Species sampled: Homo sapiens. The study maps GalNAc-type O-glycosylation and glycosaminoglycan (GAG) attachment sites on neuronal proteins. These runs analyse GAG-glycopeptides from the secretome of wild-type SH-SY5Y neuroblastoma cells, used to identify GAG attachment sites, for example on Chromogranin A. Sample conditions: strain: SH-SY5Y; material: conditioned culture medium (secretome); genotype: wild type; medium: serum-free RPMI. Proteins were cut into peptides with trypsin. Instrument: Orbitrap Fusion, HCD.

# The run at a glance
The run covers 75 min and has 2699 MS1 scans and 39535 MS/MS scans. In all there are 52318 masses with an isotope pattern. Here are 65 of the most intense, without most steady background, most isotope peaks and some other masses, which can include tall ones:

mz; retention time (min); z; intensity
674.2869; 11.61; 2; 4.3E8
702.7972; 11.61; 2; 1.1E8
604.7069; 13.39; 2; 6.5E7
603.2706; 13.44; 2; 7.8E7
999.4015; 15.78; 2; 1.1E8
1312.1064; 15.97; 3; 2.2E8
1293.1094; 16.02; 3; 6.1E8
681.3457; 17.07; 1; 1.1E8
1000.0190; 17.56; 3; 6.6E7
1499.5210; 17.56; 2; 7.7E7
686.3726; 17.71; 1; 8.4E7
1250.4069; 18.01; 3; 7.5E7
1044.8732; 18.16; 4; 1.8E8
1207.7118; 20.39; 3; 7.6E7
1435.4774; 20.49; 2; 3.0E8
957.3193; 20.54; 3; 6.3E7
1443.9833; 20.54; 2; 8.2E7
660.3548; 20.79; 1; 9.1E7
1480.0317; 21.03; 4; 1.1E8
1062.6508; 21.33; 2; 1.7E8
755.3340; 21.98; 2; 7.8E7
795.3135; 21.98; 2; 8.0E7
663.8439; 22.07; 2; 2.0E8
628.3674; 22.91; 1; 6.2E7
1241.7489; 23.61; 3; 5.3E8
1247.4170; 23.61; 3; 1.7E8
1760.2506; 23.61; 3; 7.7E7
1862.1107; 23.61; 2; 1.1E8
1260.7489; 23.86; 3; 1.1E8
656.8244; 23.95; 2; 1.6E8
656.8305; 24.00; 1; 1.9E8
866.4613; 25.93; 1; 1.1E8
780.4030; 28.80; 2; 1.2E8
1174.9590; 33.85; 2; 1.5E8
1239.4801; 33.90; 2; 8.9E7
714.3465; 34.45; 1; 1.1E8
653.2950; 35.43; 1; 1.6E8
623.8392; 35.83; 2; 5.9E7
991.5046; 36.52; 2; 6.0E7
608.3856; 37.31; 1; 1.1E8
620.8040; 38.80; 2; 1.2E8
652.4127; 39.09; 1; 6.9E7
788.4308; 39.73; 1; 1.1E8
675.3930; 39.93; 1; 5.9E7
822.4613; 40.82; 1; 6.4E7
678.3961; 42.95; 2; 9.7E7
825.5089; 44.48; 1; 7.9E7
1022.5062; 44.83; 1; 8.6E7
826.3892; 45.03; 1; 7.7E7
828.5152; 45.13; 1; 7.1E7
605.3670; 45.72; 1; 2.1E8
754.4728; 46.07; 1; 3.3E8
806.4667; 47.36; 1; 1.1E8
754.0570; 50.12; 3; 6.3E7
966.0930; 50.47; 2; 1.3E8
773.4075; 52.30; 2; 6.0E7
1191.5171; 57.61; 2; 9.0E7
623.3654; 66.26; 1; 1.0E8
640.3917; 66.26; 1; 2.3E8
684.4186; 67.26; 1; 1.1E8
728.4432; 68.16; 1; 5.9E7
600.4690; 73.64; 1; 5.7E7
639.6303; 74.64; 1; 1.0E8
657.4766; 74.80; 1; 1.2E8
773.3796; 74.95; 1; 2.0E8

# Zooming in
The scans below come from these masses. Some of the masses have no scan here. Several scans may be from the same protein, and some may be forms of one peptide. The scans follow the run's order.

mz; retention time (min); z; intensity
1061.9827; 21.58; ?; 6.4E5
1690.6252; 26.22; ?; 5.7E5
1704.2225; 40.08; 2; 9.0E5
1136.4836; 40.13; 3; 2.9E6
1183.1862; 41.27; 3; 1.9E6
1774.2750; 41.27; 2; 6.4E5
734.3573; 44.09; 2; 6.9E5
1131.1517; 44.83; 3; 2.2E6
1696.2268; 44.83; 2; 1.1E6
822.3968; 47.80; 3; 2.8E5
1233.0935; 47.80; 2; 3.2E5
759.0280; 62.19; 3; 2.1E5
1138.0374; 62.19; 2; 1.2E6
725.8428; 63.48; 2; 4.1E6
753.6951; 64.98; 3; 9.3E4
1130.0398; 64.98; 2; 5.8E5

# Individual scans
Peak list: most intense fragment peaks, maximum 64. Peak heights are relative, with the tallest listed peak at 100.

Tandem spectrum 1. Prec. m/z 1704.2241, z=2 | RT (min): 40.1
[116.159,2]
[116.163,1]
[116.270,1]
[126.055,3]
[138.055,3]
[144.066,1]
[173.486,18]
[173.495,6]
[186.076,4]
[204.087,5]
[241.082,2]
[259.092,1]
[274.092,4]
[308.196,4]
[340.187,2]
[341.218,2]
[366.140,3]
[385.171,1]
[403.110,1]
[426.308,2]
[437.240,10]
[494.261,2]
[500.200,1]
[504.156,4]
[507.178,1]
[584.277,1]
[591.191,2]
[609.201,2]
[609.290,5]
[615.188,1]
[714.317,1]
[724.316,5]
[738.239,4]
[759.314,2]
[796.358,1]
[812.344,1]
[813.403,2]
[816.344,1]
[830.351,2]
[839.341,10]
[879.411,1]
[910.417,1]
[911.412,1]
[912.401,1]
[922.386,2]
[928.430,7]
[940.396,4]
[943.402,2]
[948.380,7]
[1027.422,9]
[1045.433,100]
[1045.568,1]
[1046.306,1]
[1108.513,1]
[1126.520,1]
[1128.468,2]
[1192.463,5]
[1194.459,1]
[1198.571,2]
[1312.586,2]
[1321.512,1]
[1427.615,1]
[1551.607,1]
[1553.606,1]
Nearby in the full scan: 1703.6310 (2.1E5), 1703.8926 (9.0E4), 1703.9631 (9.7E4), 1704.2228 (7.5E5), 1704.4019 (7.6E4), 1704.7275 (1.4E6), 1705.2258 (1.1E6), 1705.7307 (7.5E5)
Ion assignments: 609.201 = y6, 738.239 = y7, 948.380 = y9, 1045.433 = y10, 1192.463 = y11, 1321.512 = y12, 1551.607 = y14, 341.218 = b4, 813.403 = b8, 928.430 = b9, 1126.520 = b11, 1312.586 = b13, 1427.615 = b14, 591.191 = y6-H2O, 1027.422 = y10-H2O, 1128.468 = y11-CH4SO, 910.417 = b9-H2O, 1108.513 = b11-H2O, 241.082 = int(EE-H2O), 259.092 = int(EE), 308.196 = int(PPL), 340.187 = int(PLE), 385.171 = int(DPTA), 403.110 = int(GDDD), 437.240 = int(PPLE), 494.261 = int(PPLEG), 500.200 = int(PTADD), 507.178 = int(TEEM[+15.9949]), 609.290 = int(PPLEGD), 911.412 = b9-H2O 13C
Proposed peptide: LGLGIDEDDPTADDTSAAVTEEM[+15.9949]PPLEGDDDTS 0.90

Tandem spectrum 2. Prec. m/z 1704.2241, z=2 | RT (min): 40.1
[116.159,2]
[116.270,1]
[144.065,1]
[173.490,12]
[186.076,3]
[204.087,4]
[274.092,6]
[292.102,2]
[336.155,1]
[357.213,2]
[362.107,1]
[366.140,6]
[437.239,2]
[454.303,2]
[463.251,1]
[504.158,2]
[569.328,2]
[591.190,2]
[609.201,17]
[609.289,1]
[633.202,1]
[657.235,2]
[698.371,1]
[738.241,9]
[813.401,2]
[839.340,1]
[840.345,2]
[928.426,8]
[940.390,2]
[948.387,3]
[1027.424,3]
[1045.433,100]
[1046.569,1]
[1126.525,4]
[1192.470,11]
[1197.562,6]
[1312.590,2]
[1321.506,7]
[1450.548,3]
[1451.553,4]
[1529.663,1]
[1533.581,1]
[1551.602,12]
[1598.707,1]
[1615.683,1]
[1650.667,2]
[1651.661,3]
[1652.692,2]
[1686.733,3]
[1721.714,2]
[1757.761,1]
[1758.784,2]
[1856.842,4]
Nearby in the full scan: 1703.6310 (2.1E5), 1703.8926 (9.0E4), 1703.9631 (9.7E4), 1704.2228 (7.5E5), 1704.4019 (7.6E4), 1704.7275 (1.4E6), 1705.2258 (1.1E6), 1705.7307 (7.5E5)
Same precursor as scan 1 and at about the same time. Shared peaks include that scan's b13, y6, y7, y9, y10, y11, y12 and y14.
Ion assignments: 609.201 = y6, 738.241 = y7, 948.387 = y9, 1045.433 = y10, 1192.470 = y11, 1321.506 = y12, 1450.548 = y13, 1551.602 = y14, 1650.667 = y15, 1721.714 = y16, 454.303 = b5, 569.328 = b6, 698.371 = b7, 813.401 = b8, 928.426 = b9, 1126.525 = b11, 1197.562 = b12, 1312.590 = b13, 1615.683 = b16, 1686.733 = b17, 1757.761 = b18, 1856.842 = b19, 591.190 = y6-H2O, 1027.424 = y10-H2O, 1533.581 = y14-H2O, 437.239 = int(PPLE), 609.289 = int(PPLEGD), 1451.553 = y13 13C
Proposed peptide: LGLGIDEDDPTADDTSAAVTEEM[+15.9949]PPLEGDDDTS 0.99

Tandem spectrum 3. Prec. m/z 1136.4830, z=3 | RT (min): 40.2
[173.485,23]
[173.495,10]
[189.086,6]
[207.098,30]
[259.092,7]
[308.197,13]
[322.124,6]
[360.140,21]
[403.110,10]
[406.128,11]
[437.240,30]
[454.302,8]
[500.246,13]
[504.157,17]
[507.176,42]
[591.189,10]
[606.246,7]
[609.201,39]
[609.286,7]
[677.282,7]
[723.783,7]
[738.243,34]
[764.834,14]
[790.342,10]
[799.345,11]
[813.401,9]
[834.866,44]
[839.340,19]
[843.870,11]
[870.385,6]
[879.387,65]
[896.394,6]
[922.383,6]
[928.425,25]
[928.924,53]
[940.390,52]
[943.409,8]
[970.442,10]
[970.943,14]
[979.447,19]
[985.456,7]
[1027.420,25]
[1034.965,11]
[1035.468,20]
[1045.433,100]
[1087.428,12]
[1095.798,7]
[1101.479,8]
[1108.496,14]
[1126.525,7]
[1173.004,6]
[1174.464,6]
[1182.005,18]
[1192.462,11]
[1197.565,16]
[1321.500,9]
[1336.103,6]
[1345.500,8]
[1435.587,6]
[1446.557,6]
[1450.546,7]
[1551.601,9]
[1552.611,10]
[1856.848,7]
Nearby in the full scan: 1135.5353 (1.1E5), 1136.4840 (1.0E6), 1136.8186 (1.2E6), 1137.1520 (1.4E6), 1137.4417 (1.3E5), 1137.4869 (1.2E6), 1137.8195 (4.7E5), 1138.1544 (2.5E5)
Same neutral mass as scan 1, at another charge and at about the same time. The peaks in common include scan 1's b9, b11, y6, y7, y10, y11, y12 and y14.
Ion assignments: 207.098 = y2, 322.124 = y3, 609.201 = y6, 738.243 = y7, 1045.433 = y10, 1192.462 = y11, 1321.500 = y12, 1450.546 = y13, 1551.601 = y14, 454.302 = b5, 813.401 = b8, 928.425 = b9, 1126.525 = b11, 1197.565 = b12, 1856.848 = b19, 189.086 = y2-H2O, 591.189 = y6-H2O, 1027.420 = y10-H2O, 1174.464 = y11-H2O, 308.197 = int(PPL), 360.140 = int(TEE), 403.110 = int(GDDD), 406.128 = int(EEM[+15.9949]), 437.240 = int(PPLE), 507.176 = int(TEEM[+15.9949]), 609.286 = int(PPLEGD), 1552.611 = y14 13C
Proposed peptide: LGLGIDEDDPTADDTSAAVTEEM[+15.9949]PPLEGDDDTS 0.90

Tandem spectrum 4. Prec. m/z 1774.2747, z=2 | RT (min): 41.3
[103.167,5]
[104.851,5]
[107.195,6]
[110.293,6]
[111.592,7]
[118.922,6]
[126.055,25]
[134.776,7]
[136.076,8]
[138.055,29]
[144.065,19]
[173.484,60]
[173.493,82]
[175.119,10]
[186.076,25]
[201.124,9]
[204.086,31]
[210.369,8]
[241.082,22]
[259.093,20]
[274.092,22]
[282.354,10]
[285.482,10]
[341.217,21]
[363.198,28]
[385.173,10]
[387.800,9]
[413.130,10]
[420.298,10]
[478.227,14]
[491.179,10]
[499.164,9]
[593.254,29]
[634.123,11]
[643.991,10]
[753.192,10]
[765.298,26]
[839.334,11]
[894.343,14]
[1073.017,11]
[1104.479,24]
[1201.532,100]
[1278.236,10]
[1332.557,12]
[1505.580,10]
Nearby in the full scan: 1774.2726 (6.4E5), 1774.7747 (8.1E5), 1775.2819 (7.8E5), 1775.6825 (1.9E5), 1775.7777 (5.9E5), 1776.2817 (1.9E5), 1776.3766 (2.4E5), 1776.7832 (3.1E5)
Ion assignments: 175.119 = y1, 363.198 = y3, 478.227 = y4, 593.254 = y5, 765.298 = y7, 894.343 = y8, 1104.479 = y10, 1201.532 = y11, 341.217 = b4, 385.173 = int(DPTA), 491.179 = int(TEEM)
Proposed peptide: LGLGIDEDDPTADDTSAAVTEEMPPLEGDDDTSR 0.90

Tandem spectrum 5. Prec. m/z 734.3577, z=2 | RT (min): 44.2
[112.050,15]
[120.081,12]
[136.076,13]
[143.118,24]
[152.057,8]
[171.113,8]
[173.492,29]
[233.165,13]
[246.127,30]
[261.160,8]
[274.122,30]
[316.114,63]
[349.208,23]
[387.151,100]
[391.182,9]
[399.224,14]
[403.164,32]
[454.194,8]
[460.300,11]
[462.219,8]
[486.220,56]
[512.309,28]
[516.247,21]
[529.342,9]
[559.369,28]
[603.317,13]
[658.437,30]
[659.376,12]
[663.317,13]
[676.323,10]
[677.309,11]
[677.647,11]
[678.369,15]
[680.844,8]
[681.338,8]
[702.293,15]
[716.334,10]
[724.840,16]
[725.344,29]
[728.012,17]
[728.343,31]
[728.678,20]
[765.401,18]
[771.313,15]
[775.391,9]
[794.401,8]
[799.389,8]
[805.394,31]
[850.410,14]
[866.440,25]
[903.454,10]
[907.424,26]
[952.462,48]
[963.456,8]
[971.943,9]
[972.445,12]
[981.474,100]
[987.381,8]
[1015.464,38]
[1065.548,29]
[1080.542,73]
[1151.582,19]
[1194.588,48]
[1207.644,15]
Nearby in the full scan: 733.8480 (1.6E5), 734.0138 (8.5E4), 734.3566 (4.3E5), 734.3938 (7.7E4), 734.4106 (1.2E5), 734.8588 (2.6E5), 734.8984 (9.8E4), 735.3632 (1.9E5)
Ion assignments: 391.182 = y3, 462.219 = y4, 805.394 = y7, 952.462 = y8, 1065.548 = y9, 1194.588 = y10, 274.122 = b2, 403.164 = b3, 516.247 = b4, 663.317 = b5, 246.127 = a2, 725.344 = precursor-H2O 2+, 316.114 = int(AED), 120.081 = F immonium
Proposed peptide: C[+57.0215]LELFTELAEDK 0.99

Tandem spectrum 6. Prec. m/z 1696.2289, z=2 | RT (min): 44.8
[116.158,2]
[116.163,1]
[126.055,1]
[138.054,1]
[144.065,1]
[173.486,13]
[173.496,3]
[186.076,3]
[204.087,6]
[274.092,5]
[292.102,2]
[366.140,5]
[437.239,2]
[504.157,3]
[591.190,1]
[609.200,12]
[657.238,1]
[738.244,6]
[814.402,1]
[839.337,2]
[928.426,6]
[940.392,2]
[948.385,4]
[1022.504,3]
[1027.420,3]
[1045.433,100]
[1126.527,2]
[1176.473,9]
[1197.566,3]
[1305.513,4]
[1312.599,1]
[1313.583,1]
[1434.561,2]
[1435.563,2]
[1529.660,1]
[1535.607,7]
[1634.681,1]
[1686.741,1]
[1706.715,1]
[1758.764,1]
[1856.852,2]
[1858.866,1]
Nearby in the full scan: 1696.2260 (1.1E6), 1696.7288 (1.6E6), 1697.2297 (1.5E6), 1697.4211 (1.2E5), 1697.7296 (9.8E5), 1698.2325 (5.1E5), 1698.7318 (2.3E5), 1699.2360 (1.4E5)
Against scan 3, the neutral mass is about 15.98 Da lighter. Shared peaks include scan 3's b9, b11, b12, b19, y6, y7 and y10. Shifted by that mass: scan 3's y11 to 1176.473, y12 to 1305.513, y13 to 1434.561, y14 to 1535.607.
Ion assignments: 609.200 = y6, 738.244 = y7, 948.385 = y9, 1045.433 = y10, 1176.473 = y11, 1305.513 = y12, 1434.561 = y13, 1535.607 = y14, 1634.681 = y15, 928.426 = b9, 1126.527 = b11, 1197.566 = b12, 1312.599 = b13, 1686.741 = b17, 1856.852 = b19, 591.190 = y6-H2O, 1027.420 = y10-H2O, 437.239 = int(PPLE), 1435.563 = y13 13C
Proposed peptide: LGLGIDEDDPTADDTSAAVTEEMPPLEGDDDTS 0.90

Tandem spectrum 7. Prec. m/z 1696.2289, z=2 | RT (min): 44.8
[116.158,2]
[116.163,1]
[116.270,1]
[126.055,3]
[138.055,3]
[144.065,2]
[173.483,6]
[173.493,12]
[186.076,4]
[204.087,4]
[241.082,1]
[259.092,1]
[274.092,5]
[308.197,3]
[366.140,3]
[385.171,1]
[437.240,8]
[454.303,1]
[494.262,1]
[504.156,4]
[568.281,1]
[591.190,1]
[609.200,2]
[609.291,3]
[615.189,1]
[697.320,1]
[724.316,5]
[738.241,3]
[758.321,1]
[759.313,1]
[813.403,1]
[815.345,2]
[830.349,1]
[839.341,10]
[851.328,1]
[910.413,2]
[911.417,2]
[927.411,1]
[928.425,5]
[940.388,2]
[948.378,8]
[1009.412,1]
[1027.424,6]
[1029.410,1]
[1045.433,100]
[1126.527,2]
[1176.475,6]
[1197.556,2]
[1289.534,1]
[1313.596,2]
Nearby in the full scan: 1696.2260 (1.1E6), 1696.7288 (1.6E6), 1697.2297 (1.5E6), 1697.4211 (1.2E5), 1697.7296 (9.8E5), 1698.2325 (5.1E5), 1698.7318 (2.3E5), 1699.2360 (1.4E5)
Same precursor as scan 6 and at about the same time. Recurring here: that scan's b9, b11, b12, y6, y7, y9, y10 and y11.
Ion assignments: 609.200 = y6, 738.241 = y7, 851.328 = y8, 948.378 = y9, 1045.433 = y10, 1176.475 = y11, 454.303 = b5, 813.403 = b8, 928.425 = b9, 1126.527 = b11, 1197.556 = b12, 591.190 = y6-H2O, 1027.424 = y10-H2O, 910.413 = b9-H2O, 241.082 = int(EE-H2O), 259.092 = int(EE), 308.197 = int(PPL), 385.171 = int(DPTA), 437.240 = int(PPLE), 494.262 = int(PPLEG), 609.291 = int(PPLEGD), 911.417 = b9-H2O 13C
Proposed peptide: LGLGIDEDDPTADDTSAAVTEEMPPLEGDDDTS 0.90

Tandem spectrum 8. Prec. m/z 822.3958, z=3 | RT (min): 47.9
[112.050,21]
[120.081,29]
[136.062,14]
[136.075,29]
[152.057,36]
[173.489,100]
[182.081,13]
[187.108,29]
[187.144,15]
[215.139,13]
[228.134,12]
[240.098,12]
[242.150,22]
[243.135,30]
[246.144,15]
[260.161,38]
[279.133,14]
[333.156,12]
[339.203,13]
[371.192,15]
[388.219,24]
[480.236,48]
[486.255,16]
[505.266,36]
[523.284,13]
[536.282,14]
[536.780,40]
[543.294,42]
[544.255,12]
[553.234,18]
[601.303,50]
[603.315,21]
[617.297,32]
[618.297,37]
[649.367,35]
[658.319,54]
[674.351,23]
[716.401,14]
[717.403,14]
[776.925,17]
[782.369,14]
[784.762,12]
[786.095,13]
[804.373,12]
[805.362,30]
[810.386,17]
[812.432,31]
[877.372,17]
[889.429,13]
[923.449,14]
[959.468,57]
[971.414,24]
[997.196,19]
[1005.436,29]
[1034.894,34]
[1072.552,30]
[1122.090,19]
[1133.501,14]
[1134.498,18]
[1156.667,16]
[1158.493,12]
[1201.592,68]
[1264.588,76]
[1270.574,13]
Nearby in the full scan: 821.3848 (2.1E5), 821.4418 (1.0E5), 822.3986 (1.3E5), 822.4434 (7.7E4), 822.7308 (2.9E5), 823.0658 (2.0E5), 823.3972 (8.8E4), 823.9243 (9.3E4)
Ion assignments: 260.161 = y2, 388.219 = y3, 810.386 = y6, 1264.588 = y10, 536.282 = b5, 649.367 = b6, 812.432 = b7, 959.468 = b8, 480.236 = b8 2+, 1072.552 = b9, 536.780 = b9 2+, 1201.592 = b10, 601.303 = b10 2+, 242.150 = y2-H2O, 243.135 = y2-NH3, 371.192 = y3-NH3, 505.266 = int(EVIY), 553.234 = int(YM[+15.9949]IE), 136.075 = Y immonium
Proposed peptide: HGLEVIYM[+15.9949]IEPIDEYC[+57.0215]VQQL 0.90

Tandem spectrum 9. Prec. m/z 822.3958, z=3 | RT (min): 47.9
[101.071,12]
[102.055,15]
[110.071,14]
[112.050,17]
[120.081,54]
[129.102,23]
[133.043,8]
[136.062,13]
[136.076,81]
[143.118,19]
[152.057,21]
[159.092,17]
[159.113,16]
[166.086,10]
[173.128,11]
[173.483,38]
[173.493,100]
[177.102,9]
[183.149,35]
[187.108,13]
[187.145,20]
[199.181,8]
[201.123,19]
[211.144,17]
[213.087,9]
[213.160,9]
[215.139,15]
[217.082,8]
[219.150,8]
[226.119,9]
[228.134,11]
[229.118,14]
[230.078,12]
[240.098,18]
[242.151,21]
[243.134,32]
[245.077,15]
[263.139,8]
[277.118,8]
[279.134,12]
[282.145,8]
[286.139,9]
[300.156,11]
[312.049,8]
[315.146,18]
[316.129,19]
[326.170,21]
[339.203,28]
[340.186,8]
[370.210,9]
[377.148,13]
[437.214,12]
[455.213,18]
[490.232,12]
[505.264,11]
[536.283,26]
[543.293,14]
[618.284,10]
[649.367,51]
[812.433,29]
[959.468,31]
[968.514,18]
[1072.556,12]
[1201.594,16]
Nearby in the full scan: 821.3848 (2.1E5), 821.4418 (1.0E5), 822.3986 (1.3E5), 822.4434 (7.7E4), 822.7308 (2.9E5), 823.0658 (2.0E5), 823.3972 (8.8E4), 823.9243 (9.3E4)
The same precursor as scan 8 and at about the same time. Shared peaks include that scan's b5, b6, b7, b8, b9 and b10.
Ion assignments: 437.214 = b4, 536.283 = b5, 649.367 = b6, 812.433 = b7, 959.468 = b8, 1072.556 = b9, 1201.594 = b10, 242.151 = y2-H2O, 243.134 = y2-NH3, 370.210 = y3-H2O, 282.145 = int(GLE-H2O), 300.156 = int(GLE), 326.170 = int(PID), 340.186 = int(IEP), 455.213 = int(EPID), 505.264 = int(EVIY), 101.071 = Q immonium, 102.055 = E immonium, 110.071 = H immonium, 133.043 = C(cam) immonium, 136.076 = Y immonium
Proposed peptide: HGLEVIYM[+15.9949]IEPIDEYC[+57.0215]VQQL 0.90

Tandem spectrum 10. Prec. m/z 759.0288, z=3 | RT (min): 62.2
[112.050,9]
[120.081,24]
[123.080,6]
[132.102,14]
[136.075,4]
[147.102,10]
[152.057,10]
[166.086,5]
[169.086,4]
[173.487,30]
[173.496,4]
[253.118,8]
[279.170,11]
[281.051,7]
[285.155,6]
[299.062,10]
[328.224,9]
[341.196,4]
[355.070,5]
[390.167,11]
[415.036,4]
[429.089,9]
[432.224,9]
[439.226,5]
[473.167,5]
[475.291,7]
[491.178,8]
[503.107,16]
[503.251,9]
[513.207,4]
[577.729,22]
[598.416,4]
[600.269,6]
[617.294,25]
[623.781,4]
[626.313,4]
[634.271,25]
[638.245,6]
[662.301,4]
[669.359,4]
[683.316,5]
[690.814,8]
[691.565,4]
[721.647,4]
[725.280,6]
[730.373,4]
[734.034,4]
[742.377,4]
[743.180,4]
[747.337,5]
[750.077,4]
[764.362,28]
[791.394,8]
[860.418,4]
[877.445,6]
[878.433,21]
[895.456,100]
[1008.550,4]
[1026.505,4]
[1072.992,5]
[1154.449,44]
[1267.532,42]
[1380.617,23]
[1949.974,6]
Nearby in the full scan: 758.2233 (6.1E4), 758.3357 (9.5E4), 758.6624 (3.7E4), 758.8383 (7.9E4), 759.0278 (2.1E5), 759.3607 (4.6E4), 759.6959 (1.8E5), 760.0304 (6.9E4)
Ion assignments: 132.102 = y1, 279.170 = y2, 669.359 = y5, 895.456 = y7, 1154.449 = b9, 1267.532 = b10, 1380.617 = b11, 877.445 = y7-H2O, 878.433 = y7-NH3, 390.167 = int(PEY), 503.251 = int(IPEY), 617.294 = int(PEYLN), 764.362 = int(PEYLNF), 120.081 = F immonium, 136.075 = Y immonium
Proposed peptide: VFIM[+15.9949]DNC[+57.0215]EELIPEYLNFI 0.90

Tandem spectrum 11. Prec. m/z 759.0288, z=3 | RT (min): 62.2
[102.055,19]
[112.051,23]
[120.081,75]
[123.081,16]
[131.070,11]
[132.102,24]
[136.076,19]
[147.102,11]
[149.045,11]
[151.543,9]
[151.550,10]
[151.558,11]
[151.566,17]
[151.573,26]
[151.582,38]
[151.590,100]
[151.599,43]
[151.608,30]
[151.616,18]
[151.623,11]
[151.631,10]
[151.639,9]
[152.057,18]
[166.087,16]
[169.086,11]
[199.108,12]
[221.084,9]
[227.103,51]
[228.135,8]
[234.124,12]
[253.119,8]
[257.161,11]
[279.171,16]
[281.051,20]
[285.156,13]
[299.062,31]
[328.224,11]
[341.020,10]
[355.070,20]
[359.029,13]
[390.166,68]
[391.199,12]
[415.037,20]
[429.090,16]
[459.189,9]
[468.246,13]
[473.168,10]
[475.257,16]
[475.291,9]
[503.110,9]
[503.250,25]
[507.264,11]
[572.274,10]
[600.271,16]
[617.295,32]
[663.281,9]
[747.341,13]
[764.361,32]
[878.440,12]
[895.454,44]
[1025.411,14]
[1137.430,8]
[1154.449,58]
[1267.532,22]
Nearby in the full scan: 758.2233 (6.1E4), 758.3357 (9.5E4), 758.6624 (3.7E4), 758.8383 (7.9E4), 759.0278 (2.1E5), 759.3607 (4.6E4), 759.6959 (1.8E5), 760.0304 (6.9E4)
Same precursor as scan 10 and at about the same time. Shared peaks include scan 10's b9, b10, y1, y2 and y7.
Ion assignments: 132.102 = y1, 279.171 = y2, 895.454 = y7, 507.264 = b4, 1025.411 = b8, 1154.449 = b9, 1267.532 = b10, 1137.430 = b9-NH3, 390.166 = int(PEY), 391.199 = int(YLN), 503.250 = int(IPEY), 617.295 = int(PEYLN), 764.361 = int(PEYLNF), 102.055 = E immonium, 120.081 = F immonium, 136.076 = Y immonium
Proposed peptide: VFIM[+15.9949]DNC[+57.0215]EELIPEYLNFI 0.90

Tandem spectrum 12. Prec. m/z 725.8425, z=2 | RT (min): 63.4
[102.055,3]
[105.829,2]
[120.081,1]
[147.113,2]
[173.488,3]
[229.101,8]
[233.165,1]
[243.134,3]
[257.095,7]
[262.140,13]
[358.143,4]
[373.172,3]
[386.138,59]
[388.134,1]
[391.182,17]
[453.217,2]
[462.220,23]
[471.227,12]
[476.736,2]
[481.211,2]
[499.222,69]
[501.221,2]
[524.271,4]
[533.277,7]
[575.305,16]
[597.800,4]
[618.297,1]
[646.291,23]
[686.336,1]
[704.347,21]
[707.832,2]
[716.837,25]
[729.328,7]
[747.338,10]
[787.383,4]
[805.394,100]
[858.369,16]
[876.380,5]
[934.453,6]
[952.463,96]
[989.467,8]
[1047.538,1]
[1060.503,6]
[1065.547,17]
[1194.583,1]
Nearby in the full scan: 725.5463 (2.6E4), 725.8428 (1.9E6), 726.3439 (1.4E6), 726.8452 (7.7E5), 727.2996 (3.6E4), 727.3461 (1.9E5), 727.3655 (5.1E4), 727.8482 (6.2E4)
Compared with scan 5, the neutral mass is about 17.03 Da lighter. The peaks in common include that scan's y3, y4, y7, y8, y9 and y10. Moved by the same mass: that scan's b2 to 257.095, b3 to 386.138, b4 to 499.222, b5 to 646.291.
Ion assignments: 147.113 = y1, 262.140 = y2, 391.182 = y3, 462.220 = y4, 575.305 = y5, 704.347 = y6, 805.394 = y7, 952.463 = y8, 476.736 = y8 2+, 1065.547 = y9, 533.277 = y9 2+, 1194.583 = y10, 597.800 = y10 2+, 257.095 = b2, 386.138 = b3, 499.222 = b4, 646.291 = b5, 747.338 = b6, 876.380 = b7, 989.467 = b8, 1060.503 = b9, 373.172 = y3-H2O, 686.336 = y6-H2O, 787.383 = y7-H2O, 934.453 = y8-H2O, 1047.538 = y9-H2O, 524.271 = y9-H2O 2+, 481.211 = b4-H2O, 729.328 = b6-H2O, 858.369 = b7-H2O, 229.101 = a2, 358.143 = a3, 471.227 = a4, 618.297 = a5, 716.837 = precursor-H2O 2+, 243.134 = int(LE), 102.055 = E immonium, 120.081 = F immonium
Proposed peptide: C[+39.9949]LELFTELAEDK 0.75

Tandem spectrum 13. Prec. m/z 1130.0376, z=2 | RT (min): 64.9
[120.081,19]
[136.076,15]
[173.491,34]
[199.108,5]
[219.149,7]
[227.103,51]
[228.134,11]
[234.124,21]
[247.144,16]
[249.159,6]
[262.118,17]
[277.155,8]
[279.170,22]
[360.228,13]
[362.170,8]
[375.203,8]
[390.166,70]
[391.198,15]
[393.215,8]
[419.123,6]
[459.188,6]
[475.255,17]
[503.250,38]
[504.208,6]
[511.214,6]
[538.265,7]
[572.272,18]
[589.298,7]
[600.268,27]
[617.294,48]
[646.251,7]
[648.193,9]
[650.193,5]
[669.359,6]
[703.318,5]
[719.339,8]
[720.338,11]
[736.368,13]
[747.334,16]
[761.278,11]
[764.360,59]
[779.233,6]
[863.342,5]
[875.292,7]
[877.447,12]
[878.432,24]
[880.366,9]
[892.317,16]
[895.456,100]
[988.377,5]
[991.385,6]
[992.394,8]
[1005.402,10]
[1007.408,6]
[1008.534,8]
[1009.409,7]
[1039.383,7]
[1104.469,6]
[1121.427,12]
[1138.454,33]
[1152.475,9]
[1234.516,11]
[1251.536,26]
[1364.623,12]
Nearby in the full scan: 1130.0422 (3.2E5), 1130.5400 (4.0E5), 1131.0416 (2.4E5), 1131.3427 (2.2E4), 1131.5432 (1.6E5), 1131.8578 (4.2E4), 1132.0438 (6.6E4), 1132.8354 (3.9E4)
Against scan 10, this peptide measures about 16.00 Da lighter. The peaks in common include scan 10's y2, y5 and y7. Moved by the same mass: scan 10's b9 to 1138.454, b10 to 1251.536, b11 to 1364.623.
Ion assignments: 279.170 = y2, 393.215 = y3, 669.359 = y5, 895.456 = y7, 1008.534 = y8, 247.144 = b2, 360.228 = b3, 720.338 = b6, 880.366 = b7, 1009.409 = b8, 1138.454 = b9, 1251.536 = b10, 1364.623 = b11, 375.203 = y3-H2O, 877.447 = y7-H2O, 878.432 = y7-NH3, 703.318 = b6-NH3, 863.342 = b7-NH3, 1121.427 = b9-NH3, 1234.516 = b10-NH3, 219.149 = a2, 390.166 = int(PEY), 391.198 = int(YLN), 419.123 = int(C[+57.0215]EE), 503.250 = int(IPEY), 538.265 = int(YLNF), 617.294 = int(PEYLN), 764.360 = int(PEYLNF), 120.081 = F immonium, 136.076 = Y immonium
Proposed peptide: VFIMDNC[+57.0215]EELIPEYLNFI 0.98

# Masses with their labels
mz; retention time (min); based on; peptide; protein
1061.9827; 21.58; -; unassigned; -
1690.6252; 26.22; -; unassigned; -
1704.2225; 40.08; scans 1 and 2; LGLGIDEDDPTADDTSAAVTEEM[+15.9949]PPLEGDDDTS; HSP90AA1
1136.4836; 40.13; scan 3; LGLGIDEDDPTADDTSAAVTEEM[+15.9949]PPLEGDDDTS; HSP90AA1
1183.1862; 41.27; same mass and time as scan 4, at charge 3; LGLGIDEDDPTADDTSAAVTEEMPPLEGDDDTSR; HSP90AA1
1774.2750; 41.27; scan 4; LGLGIDEDDPTADDTSAAVTEEMPPLEGDDDTSR; HSP90AA1
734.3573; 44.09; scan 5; C[+57.0215]LELFTELAEDK; HSP90AA1
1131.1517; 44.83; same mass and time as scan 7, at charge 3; LGLGIDEDDPTADDTSAAVTEEMPPLEGDDDTS; HSP90AA1
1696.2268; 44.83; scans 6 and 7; LGLGIDEDDPTADDTSAAVTEEMPPLEGDDDTS; HSP90AA1
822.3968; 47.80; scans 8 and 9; HGLEVIYM[+15.9949]IEPIDEYC[+57.0215]VQQL; HSP90AA1
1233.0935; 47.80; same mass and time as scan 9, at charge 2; HGLEVIYM[+15.9949]IEPIDEYC[+57.0215]VQQL; HSP90AA1
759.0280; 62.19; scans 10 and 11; VFIM[+15.9949]DNC[+57.0215]EELIPEYLNFI; HSP90AA1
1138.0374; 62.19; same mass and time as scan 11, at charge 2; VFIM[+15.9949]DNC[+57.0215]EELIPEYLNFI; HSP90AA1
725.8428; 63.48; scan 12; C[+39.9949]LELFTELAEDK (uncertain); HSP90AA1, if the peptide is right
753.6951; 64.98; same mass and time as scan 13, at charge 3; VFIMDNC[+57.0215]EELIPEYLNFI; HSP90AA1
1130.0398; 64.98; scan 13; VFIMDNC[+57.0215]EELIPEYLNFI; HSP90AA1

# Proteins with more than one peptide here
- Scans 1, 2, 3, 4, 5, 6, 7, 8, 9, 10, 11 and 13: 5 peptides of Heat shock protein HSP 90-alpha (HSP90AA1, P07900). These scans cover residues 368-385, 420-431, 514-533 and 694-727 of its 732 residues. Scan 12 may belong here too.